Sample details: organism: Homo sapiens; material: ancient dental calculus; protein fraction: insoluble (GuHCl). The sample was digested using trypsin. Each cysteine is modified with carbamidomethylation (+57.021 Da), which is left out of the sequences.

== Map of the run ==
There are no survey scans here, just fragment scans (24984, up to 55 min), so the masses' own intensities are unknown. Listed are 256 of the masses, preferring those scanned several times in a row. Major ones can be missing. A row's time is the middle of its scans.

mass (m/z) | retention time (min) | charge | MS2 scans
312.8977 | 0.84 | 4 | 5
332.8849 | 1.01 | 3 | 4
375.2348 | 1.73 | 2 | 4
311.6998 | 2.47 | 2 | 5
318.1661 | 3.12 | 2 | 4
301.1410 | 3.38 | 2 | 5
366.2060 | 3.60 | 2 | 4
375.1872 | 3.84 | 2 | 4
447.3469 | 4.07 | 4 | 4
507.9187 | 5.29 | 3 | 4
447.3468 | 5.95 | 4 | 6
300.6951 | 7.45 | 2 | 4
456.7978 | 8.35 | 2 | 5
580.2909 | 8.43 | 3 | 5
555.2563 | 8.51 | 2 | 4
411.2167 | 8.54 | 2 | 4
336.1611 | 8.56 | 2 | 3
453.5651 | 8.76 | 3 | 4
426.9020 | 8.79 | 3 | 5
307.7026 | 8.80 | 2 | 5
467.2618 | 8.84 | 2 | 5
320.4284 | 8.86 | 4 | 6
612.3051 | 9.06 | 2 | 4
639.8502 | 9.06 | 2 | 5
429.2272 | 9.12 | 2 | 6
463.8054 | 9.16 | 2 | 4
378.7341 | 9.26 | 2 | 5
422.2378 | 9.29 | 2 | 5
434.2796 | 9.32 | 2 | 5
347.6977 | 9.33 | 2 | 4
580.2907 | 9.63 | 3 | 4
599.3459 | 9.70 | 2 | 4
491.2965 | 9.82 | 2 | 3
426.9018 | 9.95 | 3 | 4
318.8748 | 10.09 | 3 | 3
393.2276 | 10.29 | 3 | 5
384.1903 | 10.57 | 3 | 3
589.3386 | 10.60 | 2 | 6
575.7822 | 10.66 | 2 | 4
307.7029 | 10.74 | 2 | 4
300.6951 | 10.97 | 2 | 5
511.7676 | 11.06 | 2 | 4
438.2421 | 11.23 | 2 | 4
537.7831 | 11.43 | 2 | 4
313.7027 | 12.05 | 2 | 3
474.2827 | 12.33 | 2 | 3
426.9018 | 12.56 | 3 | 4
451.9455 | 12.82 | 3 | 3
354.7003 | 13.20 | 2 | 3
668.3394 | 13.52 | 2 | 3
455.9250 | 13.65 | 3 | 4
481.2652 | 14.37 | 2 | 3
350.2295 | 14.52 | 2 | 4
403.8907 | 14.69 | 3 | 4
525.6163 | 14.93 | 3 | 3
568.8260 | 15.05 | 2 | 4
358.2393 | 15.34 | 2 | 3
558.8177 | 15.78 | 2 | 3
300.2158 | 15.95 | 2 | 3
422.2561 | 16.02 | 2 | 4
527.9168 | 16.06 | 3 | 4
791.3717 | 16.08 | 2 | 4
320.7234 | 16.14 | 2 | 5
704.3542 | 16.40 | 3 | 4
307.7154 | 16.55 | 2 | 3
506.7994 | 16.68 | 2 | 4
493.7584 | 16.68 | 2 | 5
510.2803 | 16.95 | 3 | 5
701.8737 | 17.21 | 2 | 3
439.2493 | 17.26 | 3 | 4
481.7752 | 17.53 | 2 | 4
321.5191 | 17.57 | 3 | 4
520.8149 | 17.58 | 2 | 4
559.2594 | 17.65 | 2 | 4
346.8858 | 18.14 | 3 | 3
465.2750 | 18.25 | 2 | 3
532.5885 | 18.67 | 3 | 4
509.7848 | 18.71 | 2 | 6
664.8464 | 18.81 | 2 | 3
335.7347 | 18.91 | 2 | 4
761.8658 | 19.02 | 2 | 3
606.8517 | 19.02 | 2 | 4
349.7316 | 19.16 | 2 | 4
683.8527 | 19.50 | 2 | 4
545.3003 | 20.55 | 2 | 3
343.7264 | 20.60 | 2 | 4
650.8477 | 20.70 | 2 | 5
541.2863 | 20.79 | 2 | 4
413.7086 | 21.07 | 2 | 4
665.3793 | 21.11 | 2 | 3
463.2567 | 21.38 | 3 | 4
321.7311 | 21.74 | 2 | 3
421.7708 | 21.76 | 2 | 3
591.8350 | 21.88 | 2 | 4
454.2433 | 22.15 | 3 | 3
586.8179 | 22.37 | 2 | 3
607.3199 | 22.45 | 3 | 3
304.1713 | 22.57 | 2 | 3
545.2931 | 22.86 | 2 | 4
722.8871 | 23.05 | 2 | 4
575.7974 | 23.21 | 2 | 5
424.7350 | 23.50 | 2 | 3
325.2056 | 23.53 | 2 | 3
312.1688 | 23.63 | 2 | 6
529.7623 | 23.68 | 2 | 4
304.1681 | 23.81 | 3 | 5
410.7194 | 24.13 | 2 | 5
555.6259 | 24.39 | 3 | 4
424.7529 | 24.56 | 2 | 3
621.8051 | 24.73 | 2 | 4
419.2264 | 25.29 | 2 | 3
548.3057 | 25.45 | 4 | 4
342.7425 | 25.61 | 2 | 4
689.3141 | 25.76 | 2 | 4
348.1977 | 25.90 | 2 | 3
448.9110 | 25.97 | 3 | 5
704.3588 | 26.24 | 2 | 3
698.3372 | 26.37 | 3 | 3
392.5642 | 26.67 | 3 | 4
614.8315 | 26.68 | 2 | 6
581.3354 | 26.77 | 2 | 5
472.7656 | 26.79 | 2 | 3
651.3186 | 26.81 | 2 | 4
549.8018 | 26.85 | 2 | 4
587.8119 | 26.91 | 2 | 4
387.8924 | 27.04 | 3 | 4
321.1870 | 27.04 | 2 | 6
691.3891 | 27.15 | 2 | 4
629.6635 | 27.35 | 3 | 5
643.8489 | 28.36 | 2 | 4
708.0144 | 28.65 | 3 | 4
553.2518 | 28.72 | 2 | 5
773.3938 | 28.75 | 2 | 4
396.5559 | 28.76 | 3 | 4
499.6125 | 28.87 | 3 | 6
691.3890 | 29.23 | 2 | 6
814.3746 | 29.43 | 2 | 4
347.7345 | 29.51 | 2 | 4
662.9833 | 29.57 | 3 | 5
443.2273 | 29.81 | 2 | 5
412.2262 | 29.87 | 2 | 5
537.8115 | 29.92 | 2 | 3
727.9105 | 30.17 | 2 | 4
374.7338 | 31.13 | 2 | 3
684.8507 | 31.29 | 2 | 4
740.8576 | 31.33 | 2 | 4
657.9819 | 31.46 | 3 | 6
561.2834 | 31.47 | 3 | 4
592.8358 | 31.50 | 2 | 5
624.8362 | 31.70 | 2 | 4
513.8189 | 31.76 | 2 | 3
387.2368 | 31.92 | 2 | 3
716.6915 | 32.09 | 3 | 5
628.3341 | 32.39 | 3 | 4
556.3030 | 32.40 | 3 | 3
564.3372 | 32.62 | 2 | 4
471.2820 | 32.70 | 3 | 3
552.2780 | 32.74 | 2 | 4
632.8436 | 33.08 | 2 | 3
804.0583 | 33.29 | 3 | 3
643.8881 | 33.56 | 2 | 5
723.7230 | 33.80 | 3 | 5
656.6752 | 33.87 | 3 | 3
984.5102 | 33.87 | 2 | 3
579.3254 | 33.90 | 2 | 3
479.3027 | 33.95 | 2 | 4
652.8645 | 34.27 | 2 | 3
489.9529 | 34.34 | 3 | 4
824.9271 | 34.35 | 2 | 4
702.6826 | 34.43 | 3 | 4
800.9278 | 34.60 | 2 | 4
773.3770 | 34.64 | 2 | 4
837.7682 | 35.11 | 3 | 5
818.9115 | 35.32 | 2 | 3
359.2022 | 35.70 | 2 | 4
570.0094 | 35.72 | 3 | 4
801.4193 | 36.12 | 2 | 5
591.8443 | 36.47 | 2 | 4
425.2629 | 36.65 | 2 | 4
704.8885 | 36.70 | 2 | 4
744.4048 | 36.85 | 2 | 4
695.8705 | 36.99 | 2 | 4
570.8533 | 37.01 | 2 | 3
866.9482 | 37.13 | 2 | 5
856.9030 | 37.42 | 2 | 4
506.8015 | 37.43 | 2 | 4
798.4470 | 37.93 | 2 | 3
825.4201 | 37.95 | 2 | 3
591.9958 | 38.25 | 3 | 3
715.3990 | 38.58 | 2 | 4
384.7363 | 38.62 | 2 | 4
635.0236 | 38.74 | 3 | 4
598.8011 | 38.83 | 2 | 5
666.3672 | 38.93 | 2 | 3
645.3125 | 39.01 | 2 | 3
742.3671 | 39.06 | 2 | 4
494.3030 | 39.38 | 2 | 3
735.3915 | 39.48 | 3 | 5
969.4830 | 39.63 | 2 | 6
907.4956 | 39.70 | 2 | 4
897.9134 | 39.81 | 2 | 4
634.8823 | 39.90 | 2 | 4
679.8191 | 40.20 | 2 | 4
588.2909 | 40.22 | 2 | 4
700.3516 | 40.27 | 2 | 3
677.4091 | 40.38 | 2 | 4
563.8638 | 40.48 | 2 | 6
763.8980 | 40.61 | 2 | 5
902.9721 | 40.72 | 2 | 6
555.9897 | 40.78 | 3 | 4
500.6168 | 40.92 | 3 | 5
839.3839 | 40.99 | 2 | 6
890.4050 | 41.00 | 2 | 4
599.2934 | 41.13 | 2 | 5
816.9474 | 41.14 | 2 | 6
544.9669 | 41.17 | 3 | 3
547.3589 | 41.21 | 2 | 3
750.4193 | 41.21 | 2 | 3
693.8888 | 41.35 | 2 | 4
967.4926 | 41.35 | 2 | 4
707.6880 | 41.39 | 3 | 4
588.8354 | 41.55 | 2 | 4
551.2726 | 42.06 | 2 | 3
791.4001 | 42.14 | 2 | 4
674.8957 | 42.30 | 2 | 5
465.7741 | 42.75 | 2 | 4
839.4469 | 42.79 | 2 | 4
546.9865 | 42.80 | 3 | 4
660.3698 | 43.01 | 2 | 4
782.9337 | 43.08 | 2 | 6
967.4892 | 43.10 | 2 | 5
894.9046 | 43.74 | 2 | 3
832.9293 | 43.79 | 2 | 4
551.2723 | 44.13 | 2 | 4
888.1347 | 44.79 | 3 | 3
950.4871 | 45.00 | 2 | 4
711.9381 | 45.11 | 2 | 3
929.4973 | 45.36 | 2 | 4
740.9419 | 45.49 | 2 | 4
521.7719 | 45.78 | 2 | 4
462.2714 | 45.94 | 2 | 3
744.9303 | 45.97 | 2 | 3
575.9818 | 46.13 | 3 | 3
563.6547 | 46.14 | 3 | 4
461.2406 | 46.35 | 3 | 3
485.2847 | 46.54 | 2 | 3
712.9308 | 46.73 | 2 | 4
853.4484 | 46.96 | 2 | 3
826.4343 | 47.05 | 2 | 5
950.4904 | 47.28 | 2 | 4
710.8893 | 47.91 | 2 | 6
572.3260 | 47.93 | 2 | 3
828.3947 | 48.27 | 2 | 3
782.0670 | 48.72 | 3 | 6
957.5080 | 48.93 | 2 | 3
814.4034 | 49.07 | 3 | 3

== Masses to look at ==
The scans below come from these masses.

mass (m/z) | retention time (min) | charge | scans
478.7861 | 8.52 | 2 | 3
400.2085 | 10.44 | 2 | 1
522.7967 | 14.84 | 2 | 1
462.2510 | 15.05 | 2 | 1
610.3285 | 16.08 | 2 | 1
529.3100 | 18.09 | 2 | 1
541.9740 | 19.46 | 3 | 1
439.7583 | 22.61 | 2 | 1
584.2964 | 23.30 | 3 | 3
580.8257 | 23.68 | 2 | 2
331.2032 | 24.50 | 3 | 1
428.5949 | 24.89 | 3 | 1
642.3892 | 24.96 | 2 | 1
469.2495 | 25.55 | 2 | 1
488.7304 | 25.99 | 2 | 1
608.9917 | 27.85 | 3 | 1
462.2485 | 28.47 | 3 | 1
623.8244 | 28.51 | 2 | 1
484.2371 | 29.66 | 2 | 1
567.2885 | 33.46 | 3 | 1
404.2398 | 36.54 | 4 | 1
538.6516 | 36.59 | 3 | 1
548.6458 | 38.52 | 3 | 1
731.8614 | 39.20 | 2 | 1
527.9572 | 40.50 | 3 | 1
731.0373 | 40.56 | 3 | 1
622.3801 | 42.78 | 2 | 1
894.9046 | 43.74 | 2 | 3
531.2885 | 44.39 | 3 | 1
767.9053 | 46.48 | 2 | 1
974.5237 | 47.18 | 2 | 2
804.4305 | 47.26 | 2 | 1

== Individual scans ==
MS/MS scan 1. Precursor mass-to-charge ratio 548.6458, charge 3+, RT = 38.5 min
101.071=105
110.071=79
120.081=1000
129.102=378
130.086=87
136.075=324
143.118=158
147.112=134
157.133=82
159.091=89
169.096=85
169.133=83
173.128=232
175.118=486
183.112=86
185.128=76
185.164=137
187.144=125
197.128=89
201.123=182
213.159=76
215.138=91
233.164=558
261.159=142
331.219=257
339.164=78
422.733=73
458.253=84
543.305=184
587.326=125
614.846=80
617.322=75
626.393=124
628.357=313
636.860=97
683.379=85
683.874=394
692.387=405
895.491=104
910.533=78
Annotated peaks:
175.118 y1
331.219 y2
422.733 y7++
458.253 y8++
543.305 y10++
628.357 y12++
692.387 y13++
261.159 b2
683.379 y13-H2O++
683.874 y13-NH3++
233.164 a2
157.133 LA-CO internal
185.128 LA internal
101.071 Q immonium
120.081 F immonium
Possible peptides: {"FIQGLGLAGVEIDRR": "confident, 99%"}

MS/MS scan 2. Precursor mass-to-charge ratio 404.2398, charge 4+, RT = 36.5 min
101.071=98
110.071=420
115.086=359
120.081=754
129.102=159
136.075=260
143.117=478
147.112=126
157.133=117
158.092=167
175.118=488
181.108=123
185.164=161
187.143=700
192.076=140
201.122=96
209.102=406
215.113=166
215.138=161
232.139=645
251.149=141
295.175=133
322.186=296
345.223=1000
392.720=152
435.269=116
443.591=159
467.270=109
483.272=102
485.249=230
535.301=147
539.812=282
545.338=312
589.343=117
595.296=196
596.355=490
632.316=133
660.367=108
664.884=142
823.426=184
Annotated peaks:
175.118 y1
232.139 y2
345.223 y3
545.338 y5
660.367 y6
823.426 y7
483.272 y8++
539.812 y9++
596.355 y10++
664.884 y11++
443.591 y11+++
467.270 y12+++
215.138 b2
535.301 b9++
158.092 y1-NH3
215.113 y2-NH3
187.143 a2
181.108 AH-CO internal
201.122 SI internal
209.102 AH internal
251.149 HL internal
322.186 LAH internal
435.269 LAHL internal
110.071 H immonium
136.075 Y immonium
Possible peptides: {"TLAHLLK[+14.0157]YDSILGR": "fairly confident, 90%"}

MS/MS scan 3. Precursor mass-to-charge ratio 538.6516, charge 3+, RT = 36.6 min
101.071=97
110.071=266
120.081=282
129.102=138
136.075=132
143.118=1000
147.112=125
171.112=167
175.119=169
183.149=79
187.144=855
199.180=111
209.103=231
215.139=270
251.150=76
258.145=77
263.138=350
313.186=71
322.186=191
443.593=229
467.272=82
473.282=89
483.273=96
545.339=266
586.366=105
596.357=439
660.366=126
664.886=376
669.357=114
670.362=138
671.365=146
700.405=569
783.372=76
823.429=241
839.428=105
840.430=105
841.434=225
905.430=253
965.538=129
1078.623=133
Same neutral mass as scan 2, at another charge and at about the same time. Recurring here: that scan's y5, y6, y7, y8++, y10++, y11++, y11+++ and y12+++.
Annotated peaks:
175.119 y1
545.339 y5
660.366 y6
823.429 y7
965.538 y8
483.273 y8++
1078.623 y9
596.357 y10++
664.886 y11++
443.593 y11+++
700.405 y12++
467.272 y12+++
215.139 b2
187.144 a2
143.118 LG-CO internal
171.112 LG internal
209.103 AH internal
251.150 HL internal
322.186 LAH internal
110.071 H immonium
136.075 Y immonium
Possible peptides: {"TLAHLLK[+14.0157]YDSILGR": "fairly confident, 90%"}

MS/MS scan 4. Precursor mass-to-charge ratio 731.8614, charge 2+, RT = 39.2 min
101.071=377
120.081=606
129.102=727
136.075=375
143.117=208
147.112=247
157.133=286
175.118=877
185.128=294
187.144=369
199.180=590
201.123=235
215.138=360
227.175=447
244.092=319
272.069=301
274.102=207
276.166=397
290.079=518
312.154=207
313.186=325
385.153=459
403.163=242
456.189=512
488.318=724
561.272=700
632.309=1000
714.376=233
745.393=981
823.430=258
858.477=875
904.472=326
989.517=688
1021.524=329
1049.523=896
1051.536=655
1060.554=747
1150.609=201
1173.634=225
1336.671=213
Annotated peaks:
175.118 y1
561.272 y6
632.309 y7
745.393 y8
858.477 y9
989.517 y10
1060.554 y11
1173.634 y12
290.079 b2
403.163 b3
272.069 b2-H2O
385.153 b3-H2O
456.189 b4-H2O
157.133 IA-CO internal
185.128 IA internal
199.180 LL-CO internal
227.175 LL internal
101.071 Q immonium
Possible peptides: {"ECIAMLLAGGQGSR": "confident, 99%"}

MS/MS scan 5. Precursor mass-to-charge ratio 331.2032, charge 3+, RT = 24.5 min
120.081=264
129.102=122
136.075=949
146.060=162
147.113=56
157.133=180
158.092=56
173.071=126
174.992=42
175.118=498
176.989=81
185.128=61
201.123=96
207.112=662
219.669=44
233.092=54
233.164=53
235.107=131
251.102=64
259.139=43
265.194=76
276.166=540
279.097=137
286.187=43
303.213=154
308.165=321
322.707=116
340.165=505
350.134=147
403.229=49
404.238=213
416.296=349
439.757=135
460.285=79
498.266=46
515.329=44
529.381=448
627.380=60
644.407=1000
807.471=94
Annotated peaks:
175.118 y1
303.213 y2
416.296 y3
529.381 y4
265.194 y4++
644.407 y5
322.707 y5++
807.471 y6
404.238 y6++
439.757 y7++
185.128 b2
158.092 y1-NH3
286.187 y2-NH3
627.380 y5-NH3
157.133 a2
207.112 AY-CO internal
235.107 AY internal
251.102 YD-CO internal
279.097 YD internal
350.134 AYD internal
136.075 Y immonium
Possible peptides: {"LAYDILKR": "confident, 99%"}

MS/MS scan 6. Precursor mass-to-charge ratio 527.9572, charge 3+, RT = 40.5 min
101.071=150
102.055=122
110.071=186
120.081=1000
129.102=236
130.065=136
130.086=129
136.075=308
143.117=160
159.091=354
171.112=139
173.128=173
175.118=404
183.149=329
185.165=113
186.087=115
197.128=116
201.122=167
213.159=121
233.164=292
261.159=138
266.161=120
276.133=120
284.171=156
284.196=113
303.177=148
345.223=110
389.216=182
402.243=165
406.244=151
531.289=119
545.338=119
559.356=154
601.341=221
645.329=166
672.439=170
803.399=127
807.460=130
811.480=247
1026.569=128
Annotated peaks:
284.171 y2
601.341 y5
811.480 y7
406.244 y7++
1026.569 y10
129.102 y1-H2O
130.086 y1-NH3
266.161 y2-H2O
110.071 H immonium
120.081 F immonium
159.091 W immonium
Possible peptides: {"WANALGGTPLAFVHK": "fairly confident, 90%"}

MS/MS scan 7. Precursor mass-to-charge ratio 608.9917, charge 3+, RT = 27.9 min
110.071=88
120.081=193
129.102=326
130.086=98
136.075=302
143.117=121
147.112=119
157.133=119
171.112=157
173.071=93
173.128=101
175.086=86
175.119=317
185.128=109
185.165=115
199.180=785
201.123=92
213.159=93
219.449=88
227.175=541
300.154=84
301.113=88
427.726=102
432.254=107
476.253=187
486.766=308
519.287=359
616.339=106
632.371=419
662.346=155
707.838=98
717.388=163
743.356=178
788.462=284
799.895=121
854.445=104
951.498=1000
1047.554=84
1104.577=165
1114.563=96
Annotated peaks:
175.119 y1
616.339 y6
717.388 y7
854.445 y8
427.726 y8++
951.498 y9
476.253 y9++
1114.563 y10
707.838 y13++
743.356 y14++
799.895 y15++
227.175 b2
199.180 a2
157.133 LA-CO internal
185.128 LA internal
300.154 LAD internal
301.113 DAN internal
110.071 H immonium
136.075 Y immonium
Possible peptides: {"ILLADANYPHTTGVSPR": "confident, 99%"}

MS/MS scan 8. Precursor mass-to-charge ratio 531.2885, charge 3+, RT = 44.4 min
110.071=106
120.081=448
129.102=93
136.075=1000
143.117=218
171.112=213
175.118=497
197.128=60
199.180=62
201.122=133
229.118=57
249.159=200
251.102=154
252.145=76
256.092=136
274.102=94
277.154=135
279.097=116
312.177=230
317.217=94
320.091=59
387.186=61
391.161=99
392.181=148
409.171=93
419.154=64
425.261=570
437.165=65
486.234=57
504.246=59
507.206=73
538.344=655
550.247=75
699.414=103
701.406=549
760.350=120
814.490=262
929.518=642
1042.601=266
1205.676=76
Annotated peaks:
175.118 y1
312.177 y2
425.261 y3
538.344 y4
701.406 y5
814.490 y6
929.518 y7
1042.601 y8
171.112 b2
387.186 b4
550.247 b5
760.350 b7-H2O
143.117 a2
201.122 LD-CO internal
229.118 LD internal
249.159 YL-CO internal
251.102 DY-CO internal
256.092 GTD-H2O internal
274.102 GTD internal
277.154 YL internal
279.097 DY internal
392.181 DYL internal
437.165 GTDY internal
507.206 DYLD internal
110.071 H immonium
136.075 Y immonium
Possible peptides: {"LGTDYLDLYIIHR": "confident, 99%"}

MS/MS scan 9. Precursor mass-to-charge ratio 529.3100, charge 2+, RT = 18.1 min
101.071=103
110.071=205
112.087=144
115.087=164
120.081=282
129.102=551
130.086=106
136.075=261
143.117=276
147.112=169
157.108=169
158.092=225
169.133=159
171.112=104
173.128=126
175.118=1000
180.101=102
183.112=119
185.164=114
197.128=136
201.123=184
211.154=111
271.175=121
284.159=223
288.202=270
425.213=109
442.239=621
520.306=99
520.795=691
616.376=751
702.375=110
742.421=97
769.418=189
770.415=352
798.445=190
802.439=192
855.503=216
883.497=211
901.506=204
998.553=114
Annotated peaks:
175.118 y1
288.202 y2
616.376 y6
802.439 y8
901.506 y9
442.239 b4
770.415 b8
883.497 b9
157.108 y1-H2O
158.092 y1-NH3
271.175 y2-NH3
425.213 b4-NH3
742.421 a8
855.503 a9
520.306 prec-H2O++
520.795 prec-NH3++
143.117 VA-CO internal
171.112 VA internal
112.087 R-NH3 immonium
Possible peptides: {"RVADLGSALR": "confident, 99%"}

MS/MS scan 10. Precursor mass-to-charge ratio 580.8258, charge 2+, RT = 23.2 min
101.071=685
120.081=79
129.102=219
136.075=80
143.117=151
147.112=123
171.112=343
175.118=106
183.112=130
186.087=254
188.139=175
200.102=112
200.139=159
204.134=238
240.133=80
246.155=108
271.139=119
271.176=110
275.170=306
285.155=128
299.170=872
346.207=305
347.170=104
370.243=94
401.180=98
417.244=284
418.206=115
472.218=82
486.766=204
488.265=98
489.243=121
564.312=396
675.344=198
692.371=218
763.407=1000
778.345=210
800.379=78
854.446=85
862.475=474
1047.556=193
Annotated peaks:
147.112 y1
204.134 y2
275.170 y3
346.207 y4
417.244 y5
564.312 y6
692.371 y7
763.407 y8
862.475 y9
1047.556 y11
171.112 b2
299.170 b3
129.102 y1-H2O
675.344 y7-NH3
143.117 a2
271.176 a3
186.087 GQ internal
200.102 AQ internal
271.139 AAAG internal
285.155 GQV internal
347.170 AQF internal
418.206 AQFA internal
101.071 Q immonium
120.081 F immonium
Possible peptides: {"LGQVAQFAAAGK": "tentative, 50%", "IGQVAQFAAAGK": "tentative, 50%"}

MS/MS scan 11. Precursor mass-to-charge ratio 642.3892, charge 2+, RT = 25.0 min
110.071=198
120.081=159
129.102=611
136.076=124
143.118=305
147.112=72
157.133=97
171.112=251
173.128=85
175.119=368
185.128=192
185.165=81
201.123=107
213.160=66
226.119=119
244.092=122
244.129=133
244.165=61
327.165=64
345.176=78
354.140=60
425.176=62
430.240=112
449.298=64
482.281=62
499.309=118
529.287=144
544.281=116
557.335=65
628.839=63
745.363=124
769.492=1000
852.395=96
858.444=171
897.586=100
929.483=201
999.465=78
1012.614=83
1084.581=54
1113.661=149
Annotated peaks:
175.119 y1
769.492 y7
897.586 y8
449.298 y8++
1012.614 y9
1113.661 y10
557.335 y10++
171.112 b2
143.118 a2
244.165 a3
327.165 TDK-H2O internal
345.176 TDK internal
Possible peptides: {"AVTDKPSIIALR": "fairly confident, 90%"}

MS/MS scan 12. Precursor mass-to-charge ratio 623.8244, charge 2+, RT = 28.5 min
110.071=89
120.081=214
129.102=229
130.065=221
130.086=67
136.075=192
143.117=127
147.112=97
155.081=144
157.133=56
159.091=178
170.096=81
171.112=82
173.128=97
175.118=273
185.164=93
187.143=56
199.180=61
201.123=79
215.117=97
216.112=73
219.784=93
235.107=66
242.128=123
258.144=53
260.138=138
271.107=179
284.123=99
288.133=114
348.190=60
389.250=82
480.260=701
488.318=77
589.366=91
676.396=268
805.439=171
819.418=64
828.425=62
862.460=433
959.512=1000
Annotated peaks:
175.118 y1
389.250 y3
488.318 y4
589.366 y5
676.396 y6
805.439 y7
862.460 y8
959.512 y9
480.260 y9++
288.133 b2
260.138 a2
155.081 PG internal
173.128 TV-CO internal
201.123 TV internal
284.123 PGE internal
159.091 W immonium
Possible peptides: {"WTPGESTVLTR": "confident, 99%"}

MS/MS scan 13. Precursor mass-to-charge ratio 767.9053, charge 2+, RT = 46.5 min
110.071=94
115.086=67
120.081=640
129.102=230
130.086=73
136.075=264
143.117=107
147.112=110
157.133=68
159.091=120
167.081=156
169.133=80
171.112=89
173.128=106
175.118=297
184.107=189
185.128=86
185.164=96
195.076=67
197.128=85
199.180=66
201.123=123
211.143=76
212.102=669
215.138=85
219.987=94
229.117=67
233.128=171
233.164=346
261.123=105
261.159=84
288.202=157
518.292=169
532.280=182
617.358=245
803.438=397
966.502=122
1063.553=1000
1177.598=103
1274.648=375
Annotated peaks:
175.118 y1
288.202 y2
518.292 y4
617.358 y5
803.438 y6
966.502 y7
1063.553 y8
532.280 y8++
1177.598 y9
1274.648 y10
261.159 b2
233.164 a2
173.128 VT-CO internal
184.107 PN-CO internal
201.123 VT internal
211.143 IP internal
212.102 PN internal
233.128 PY-CO internal
261.123 PY internal
120.081 F immonium
136.075 Y immonium
159.091 W immonium
Possible peptides: {"FIPNPYWVTELR": "confident, 99%"}

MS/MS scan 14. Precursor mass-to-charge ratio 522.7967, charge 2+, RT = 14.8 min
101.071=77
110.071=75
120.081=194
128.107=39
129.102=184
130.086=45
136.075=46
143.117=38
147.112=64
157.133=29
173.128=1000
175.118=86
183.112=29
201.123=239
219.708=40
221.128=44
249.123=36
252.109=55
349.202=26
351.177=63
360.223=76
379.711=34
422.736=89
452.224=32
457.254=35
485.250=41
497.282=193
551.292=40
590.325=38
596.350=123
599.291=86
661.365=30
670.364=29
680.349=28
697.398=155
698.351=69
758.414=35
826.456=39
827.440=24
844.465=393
Annotated peaks:
147.112 y1
360.223 y3
497.282 y4
596.350 y5
697.398 y6
349.202 y6++
844.465 y7
422.736 y7++
201.123 b2
129.102 y1-H2O
130.086 y1-NH3
826.456 y7-H2O
827.440 y7-NH3
183.112 b2-H2O
173.128 a2
221.128 FT-CO internal
249.123 FT internal
252.109 HN internal
351.177 VHN internal
452.224 TVHN internal
485.250 FTVH internal
110.071 H immonium
120.081 F immonium
Possible peptides: {"TVFTVHNVK": "confident, 99%"}

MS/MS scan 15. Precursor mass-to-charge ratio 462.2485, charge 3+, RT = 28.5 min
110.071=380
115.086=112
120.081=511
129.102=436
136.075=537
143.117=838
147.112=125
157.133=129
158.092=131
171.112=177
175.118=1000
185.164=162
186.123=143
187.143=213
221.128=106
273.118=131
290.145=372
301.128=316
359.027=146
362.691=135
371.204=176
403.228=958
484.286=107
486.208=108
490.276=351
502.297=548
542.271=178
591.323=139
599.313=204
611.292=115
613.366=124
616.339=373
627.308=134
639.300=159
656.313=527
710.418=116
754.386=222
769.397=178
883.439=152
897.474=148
Annotated peaks:
175.118 y1
290.145 y2
403.228 y3
502.297 y4
616.339 y5
171.112 b2
542.271 b5
656.313 b6
769.397 b7
883.439 b8
158.092 y1-NH3
273.118 y2-NH3
484.286 y4-H2O
599.313 y5-NH3
897.474 y8-NH3
143.117 a2
301.128 YH internal
486.208 YHAN internal
110.071 H immonium
136.075 Y immonium
Possible peptides: {"GLYHANINVLDR": "confident, 99%"}

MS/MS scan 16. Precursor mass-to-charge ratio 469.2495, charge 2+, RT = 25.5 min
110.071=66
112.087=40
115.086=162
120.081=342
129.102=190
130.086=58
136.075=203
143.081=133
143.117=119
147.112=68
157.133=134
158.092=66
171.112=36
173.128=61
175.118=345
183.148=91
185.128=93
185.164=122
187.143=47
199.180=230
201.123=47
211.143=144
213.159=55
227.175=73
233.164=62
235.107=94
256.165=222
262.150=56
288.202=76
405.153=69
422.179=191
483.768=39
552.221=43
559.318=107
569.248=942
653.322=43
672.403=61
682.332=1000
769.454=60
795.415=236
Annotated peaks:
175.118 y1
262.150 y2
422.179 y3
569.248 y4
682.332 y5
795.415 y6
143.081 b2
256.165 b3
158.092 y1-NH3
405.153 y3-NH3
552.221 y4-NH3
115.086 a2
157.133 AI-CO internal
185.128 AI internal
199.180 IL-CO internal
227.175 IL internal
112.087 R-NH3 immonium
120.081 F immonium
Possible peptides: {"AAILFCSR": "confident, 99%"}

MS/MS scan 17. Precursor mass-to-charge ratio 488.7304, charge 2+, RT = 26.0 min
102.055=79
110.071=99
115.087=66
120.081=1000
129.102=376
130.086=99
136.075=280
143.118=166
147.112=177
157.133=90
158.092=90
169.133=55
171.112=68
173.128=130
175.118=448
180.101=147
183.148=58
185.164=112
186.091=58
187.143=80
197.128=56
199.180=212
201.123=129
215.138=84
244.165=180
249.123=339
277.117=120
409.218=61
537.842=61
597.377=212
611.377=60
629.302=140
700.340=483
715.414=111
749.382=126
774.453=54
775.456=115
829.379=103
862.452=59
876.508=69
Annotated peaks:
175.118 y1
409.218 y3
629.302 y5
700.340 y6
829.379 y7
277.117 b2
158.092 y1-NH3
249.123 a2
102.055 E immonium
120.081 F immonium
136.075 Y immonium
Possible peptides: {"FEAGYSFR": "fairly confident, 85%", "something else": "doubtful, 15%"}

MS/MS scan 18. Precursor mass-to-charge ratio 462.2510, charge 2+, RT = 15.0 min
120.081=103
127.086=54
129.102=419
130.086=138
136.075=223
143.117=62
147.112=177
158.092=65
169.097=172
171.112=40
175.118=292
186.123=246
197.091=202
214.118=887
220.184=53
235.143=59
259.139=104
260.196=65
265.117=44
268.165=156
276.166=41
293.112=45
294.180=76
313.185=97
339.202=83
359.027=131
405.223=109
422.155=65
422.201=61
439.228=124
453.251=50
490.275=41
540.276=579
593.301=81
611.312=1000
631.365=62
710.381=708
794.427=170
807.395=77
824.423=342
Annotated peaks:
175.118 y1
276.166 y2
439.228 y3
540.276 y4
611.312 y5
710.381 y6
824.423 y7
214.118 b2
313.185 b3
158.092 y1-NH3
259.139 y2-NH3
422.201 y3-NH3
593.301 y5-H2O
807.395 y7-NH3
197.091 b2-NH3
186.123 a2
143.117 VA-CO internal
171.112 VA internal
265.117 TY internal
136.075 Y immonium
Possible peptides: {"VNVATYTR": "confident, 99%"}

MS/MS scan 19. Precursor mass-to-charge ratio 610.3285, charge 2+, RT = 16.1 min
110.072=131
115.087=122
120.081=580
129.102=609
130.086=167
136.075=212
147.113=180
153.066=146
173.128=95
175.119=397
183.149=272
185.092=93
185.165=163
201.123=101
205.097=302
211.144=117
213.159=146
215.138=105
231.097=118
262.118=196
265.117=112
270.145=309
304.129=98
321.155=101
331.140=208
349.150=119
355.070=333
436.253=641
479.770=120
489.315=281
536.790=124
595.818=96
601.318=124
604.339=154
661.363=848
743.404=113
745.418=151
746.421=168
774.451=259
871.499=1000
Annotated peaks:
147.113 y1
489.315 y4
604.339 y5
661.363 y6
774.451 y7
871.499 y8
436.253 y8++
479.770 y9++
536.790 y11++
205.097 b2
262.118 b3
349.150 b4
129.102 y1-H2O
130.086 y1-NH3
331.140 b4-H2O
321.155 a4
601.318 prec-H2O++
183.149 PI-CO internal
185.092 SP internal
211.144 PI internal
120.081 F immonium
Possible peptides: {"FGGSPIGN[+0.9840]SRVK": "confident, 98%"}

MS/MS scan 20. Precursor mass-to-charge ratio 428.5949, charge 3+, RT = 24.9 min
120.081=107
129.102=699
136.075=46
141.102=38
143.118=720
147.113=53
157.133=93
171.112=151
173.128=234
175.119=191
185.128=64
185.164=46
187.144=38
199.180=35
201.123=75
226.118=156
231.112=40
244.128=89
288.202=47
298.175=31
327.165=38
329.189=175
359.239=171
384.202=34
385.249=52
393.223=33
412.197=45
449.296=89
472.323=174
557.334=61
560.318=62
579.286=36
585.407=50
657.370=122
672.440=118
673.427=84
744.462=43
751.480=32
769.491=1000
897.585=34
Same neutral mass as scan 11, in a different charge state and at about the same time. Recurring here: scan 11's b2, y1, y7, y8, y8++ and y10++.
Annotated peaks:
175.119 y1
288.202 y2
359.239 y3
472.323 y4
585.407 y5
672.440 y6
769.491 y7
385.249 y7++
897.585 y8
449.296 y8++
557.334 y10++
171.112 b2
751.480 y7-H2O
143.118 a2
157.133 IA-CO internal
173.128 VT-CO internal
185.128 IA internal
201.123 VT internal
244.128 DK internal
298.175 PSI internal
Possible peptides: {"AVTDKPSIIALR": "confident, 99%"}

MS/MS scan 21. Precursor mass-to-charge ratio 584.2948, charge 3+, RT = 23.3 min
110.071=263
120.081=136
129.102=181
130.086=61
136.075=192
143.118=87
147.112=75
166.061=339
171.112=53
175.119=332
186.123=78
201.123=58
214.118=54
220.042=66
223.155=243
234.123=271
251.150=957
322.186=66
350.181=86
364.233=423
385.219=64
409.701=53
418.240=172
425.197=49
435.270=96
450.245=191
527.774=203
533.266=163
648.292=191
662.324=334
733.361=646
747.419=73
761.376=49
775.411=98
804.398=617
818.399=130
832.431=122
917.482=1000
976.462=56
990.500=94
Annotated peaks: -
Possible peptides: none found

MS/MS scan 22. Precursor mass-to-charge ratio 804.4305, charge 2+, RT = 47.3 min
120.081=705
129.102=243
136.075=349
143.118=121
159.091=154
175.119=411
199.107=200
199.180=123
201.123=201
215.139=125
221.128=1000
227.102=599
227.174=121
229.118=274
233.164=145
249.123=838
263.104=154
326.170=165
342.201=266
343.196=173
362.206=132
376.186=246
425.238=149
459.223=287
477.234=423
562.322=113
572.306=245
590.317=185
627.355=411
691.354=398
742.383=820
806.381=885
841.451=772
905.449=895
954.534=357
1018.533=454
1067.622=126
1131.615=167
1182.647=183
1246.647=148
Annotated peaks: -
Possible peptides: no peptide assigned

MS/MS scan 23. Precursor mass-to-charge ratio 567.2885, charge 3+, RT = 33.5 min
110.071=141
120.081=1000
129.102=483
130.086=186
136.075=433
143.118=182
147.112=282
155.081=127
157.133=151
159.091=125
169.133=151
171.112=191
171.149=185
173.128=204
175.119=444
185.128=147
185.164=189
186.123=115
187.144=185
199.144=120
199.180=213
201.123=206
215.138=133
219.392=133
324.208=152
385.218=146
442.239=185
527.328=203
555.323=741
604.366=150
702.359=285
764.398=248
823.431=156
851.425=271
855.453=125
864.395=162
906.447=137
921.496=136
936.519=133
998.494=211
Annotated peaks:
147.112 y1
604.366 y6
764.398 y7
851.425 y8
998.494 y9
385.218 b3
442.239 b4
555.323 b5
702.359 b6
129.102 y1-H2O
130.086 y1-NH3
527.328 a5
143.118 GI-CO internal
171.112 GI internal
173.128 SL-CO internal
201.123 SL internal
120.081 F immonium
Possible peptides: {"RIDGIM[+15.9949]FSCTSLGVK": "confident, 99%"}

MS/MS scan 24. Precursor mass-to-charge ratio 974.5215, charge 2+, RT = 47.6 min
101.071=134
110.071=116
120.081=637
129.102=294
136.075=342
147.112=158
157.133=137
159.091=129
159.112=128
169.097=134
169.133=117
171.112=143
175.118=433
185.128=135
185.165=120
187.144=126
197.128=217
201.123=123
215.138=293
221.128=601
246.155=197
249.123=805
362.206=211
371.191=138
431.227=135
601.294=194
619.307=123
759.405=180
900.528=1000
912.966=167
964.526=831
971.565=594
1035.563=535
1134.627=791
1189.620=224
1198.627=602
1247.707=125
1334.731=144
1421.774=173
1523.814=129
Annotated peaks:
175.118 y1
246.155 y2
964.526 y8
1035.563 y9
1198.627 y10
249.123 b2
362.206 b3
900.528 y8-CH4SO
971.565 y9-CH4SO
1134.627 y10-CH4SO
1247.707 y11-CH4SO
1421.774 y13-CH4SO
619.307 b6-H2O
221.128 a2
169.097 AP internal
187.144 IT-CO internal
197.128 IT-H2O internal
201.123 SL internal
215.138 IT internal
120.081 F immonium
136.075 Y immonium
Possible peptides: {"TFITSSLYAPYLVVM[+15.9949]AR": "fairly confident, 90%"}

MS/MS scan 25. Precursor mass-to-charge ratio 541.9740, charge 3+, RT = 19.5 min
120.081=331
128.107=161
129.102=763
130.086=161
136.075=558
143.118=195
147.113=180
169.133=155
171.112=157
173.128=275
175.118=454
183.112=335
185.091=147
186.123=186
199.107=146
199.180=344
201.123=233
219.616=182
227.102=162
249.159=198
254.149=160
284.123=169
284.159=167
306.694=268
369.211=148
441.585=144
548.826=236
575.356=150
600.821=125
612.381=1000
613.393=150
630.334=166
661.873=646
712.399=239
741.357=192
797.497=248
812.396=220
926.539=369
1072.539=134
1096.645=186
Annotated peaks:
175.118 y1
612.381 y6
306.694 y6++
797.497 y8
926.539 y9
1096.645 y11
548.826 y11++
661.873 y13++
441.585 y13+++
712.399 y14++
201.123 b2
183.112 b2-H2O
284.159 b3-H2O
173.128 a2
143.118 GI-CO internal
171.112 GI internal
186.123 GK internal
199.107 TP internal
227.102 PE internal
284.123 PEG internal
Possible peptides: {"VTTPEGIEGKPAVVAR": "fairly confident, 90%"}

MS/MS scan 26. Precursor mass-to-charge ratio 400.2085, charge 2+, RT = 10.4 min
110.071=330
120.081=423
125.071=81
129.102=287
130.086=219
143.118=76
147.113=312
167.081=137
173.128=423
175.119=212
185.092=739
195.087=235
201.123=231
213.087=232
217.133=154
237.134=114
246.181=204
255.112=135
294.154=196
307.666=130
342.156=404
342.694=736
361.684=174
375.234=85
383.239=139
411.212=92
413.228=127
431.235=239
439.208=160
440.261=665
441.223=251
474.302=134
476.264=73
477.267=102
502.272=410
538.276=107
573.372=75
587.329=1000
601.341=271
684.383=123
Annotated peaks:
147.113 y1
246.181 y2
383.239 y3
440.261 y4
587.329 y5
684.383 y6
342.694 y6++
213.087 b2
129.102 y1-H2O
130.086 y1-NH3
185.092 a2
195.087 GH internal
237.134 HV internal
294.154 GHV internal
342.156 FGH internal
439.208 PFGH internal
441.223 FGHV internal
538.276 PFGHV internal
110.071 H immonium
120.081 F immonium
Possible peptides: {"DPFGHVK": "confident, 99%"}

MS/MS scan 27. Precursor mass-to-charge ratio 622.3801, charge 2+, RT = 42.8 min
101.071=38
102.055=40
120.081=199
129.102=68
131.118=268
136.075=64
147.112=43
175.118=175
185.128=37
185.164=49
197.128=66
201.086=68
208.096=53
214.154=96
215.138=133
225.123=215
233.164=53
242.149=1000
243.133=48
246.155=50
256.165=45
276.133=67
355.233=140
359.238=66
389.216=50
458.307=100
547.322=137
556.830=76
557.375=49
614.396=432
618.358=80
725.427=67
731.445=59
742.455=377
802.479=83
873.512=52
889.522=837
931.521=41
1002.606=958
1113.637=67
Annotated peaks:
175.118 y1
246.155 y2
359.238 y3
458.307 y4
557.375 y5
614.396 y6
742.455 y7
889.522 y8
1002.606 y9
242.149 b2
355.233 b3
725.427 y7-NH3
1113.637 y10-NH3
225.123 b2-NH3
214.154 a2
185.128 LA internal
256.165 GVV internal
276.133 FQ internal
389.216 QIF internal
101.071 Q immonium
120.081 F immonium
Possible peptides: {"IQIFQGVVLAR": "confident, 99%"}

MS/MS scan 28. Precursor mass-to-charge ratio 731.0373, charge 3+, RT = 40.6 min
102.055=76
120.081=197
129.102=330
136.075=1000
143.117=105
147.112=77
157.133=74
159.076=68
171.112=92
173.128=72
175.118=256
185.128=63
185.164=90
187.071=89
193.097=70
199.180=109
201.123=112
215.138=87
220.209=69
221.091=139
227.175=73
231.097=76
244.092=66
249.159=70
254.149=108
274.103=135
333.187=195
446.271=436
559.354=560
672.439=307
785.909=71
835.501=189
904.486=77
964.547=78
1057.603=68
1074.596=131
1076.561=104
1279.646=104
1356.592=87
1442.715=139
Annotated peaks: -
Possible peptides: none found

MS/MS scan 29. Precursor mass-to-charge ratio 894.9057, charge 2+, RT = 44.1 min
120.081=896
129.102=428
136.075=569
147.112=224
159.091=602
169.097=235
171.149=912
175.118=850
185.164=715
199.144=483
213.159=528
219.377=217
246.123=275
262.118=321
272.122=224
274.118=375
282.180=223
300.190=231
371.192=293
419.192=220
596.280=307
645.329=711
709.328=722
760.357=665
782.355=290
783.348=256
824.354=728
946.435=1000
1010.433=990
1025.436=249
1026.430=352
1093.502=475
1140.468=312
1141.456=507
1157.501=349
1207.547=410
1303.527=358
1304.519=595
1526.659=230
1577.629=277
Annotated peaks:
175.118 y1
709.328 y7
824.354 y8
1010.433 y9
1157.501 y10
199.144 b2
371.192 b4
645.329 y7-CH4SO
760.357 y8-CH4SO
946.435 y9-CH4SO
1093.502 y10-CH4SO
1140.468 y10-NH3
1207.547 y11-CH4SO
1526.659 y14-CH4SO
171.149 a2
272.122 VGD internal
419.192 VGDF internal
120.081 F immonium
159.091 W immonium
Possible peptides: {"VVGDFNFWDGSATAM[+15.9949]R": "fairly confident, 90%"}
Apparently also in the isolation window: VLSWYDNEWGYSNR [z=2] - b2 213.159, b3 300.190, y5 596.280, y6 782.355, y8 1025.436, y10 1303.527

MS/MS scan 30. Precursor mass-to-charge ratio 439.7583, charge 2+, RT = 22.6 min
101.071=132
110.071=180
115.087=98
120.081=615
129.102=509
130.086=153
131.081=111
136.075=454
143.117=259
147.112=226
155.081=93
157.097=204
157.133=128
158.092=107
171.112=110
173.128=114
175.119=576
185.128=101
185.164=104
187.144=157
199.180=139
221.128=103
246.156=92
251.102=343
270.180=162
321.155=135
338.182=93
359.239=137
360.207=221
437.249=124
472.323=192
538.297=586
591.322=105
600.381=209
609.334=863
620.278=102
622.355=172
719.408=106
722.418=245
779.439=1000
Annotated peaks:
175.119 y1
338.182 y2
437.249 y3
538.297 y4
609.334 y5
722.418 y6
779.439 y7
157.097 b2
270.180 b3
158.092 y1-NH3
321.155 y2-NH3
591.322 y5-H2O
129.102 a2
143.117 GL-CO internal
157.133 LA-CO internal
171.112 GL internal
185.128 LA internal
136.075 Y immonium
Possible peptides: {"VGLATVYR": "confident, 99%"}

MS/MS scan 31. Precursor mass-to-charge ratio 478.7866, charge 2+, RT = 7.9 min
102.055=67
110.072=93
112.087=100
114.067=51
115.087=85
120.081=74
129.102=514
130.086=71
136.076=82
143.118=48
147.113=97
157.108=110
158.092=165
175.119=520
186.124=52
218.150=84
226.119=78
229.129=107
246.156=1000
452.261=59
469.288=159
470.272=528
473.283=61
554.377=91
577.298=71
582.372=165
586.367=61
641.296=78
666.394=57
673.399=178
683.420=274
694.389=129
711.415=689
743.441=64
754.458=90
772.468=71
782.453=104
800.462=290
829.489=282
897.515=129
Annotated peaks:
175.119 y1
246.156 y2
743.441 y7
800.462 y8
469.288 b5
582.372 b6
711.415 b7
782.453 b8
157.108 y1-H2O
158.092 y1-NH3
229.129 y2-NH3
452.261 b5-NH3
694.389 b7-NH3
554.377 a6
683.420 a7
754.458 a8
470.272 prec-NH3++
102.055 E immonium
112.087 R-NH3 immonium
Possible peptides: {"RGAAIIEAR": "fairly confident, 95%"}

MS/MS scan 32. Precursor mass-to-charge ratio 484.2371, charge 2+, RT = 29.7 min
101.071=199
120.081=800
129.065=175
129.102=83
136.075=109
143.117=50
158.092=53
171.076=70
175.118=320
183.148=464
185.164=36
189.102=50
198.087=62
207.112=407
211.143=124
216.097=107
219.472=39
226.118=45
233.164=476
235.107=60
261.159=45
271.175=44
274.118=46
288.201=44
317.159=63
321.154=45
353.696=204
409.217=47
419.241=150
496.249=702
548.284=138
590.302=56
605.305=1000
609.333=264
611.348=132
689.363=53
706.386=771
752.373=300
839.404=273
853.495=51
Annotated peaks:
175.118 y1
288.201 y2
419.241 y3
548.284 y4
605.305 y5
752.373 y6
839.404 y7
129.065 b2
216.097 b3
158.092 y1-NH3
271.175 y2-NH3
198.087 b3-H2O
101.071 a2
207.112 SF-CO internal
235.107 SF internal
120.081 F immonium
Possible peptides: {"GASFGEMLR": "confident, 99%"}

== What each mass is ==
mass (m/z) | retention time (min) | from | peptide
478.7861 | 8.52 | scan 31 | RGAAIIEAR
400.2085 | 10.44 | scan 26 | DPFGHVK
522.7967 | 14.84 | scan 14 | TVFTVHNVK
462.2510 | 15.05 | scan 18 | VNVATYTR
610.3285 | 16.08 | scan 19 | FGGSPIGN[+0.9840]SRVK
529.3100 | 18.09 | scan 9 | RVADLGSALR
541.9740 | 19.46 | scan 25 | VTTPEGIEGKPAVVAR
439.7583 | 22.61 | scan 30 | VGLATVYR
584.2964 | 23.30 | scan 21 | no label
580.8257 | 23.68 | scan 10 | LGQVAQFAAAGK (I or L uncertain)
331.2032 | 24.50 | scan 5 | LAYDILKR
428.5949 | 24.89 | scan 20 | AVTDKPSIIALR
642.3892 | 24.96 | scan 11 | AVTDKPSIIALR
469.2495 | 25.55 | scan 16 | AAILFCSR
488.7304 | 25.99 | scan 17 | FEAGYSFR
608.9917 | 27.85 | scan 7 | ILLADANYPHTTGVSPR
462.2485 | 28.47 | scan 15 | GLYHANINVLDR
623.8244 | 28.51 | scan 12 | WTPGESTVLTR
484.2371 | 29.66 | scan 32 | GASFGEMLR
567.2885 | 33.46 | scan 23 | RIDGIM[+15.9949]FSCTSLGVK
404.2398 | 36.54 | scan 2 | TLAHLLK[+14.0157]YDSILGR
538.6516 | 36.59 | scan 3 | TLAHLLK[+14.0157]YDSILGR
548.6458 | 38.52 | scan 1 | FIQGLGLAGVEIDRR
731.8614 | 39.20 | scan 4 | ECIAMLLAGGQGSR
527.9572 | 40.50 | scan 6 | WANALGGTPLAFVHK
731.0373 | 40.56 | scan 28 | no label
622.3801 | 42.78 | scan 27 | IQIFQGVVLAR
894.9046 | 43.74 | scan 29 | VVGDFNFWDGSATAM[+15.9949]R
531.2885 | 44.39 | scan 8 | LGTDYLDLYIIHR
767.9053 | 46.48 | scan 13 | FIPNPYWVTELR
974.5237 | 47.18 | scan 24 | TFITSSLYAPYLVVM[+15.9949]AR
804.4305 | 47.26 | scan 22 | no label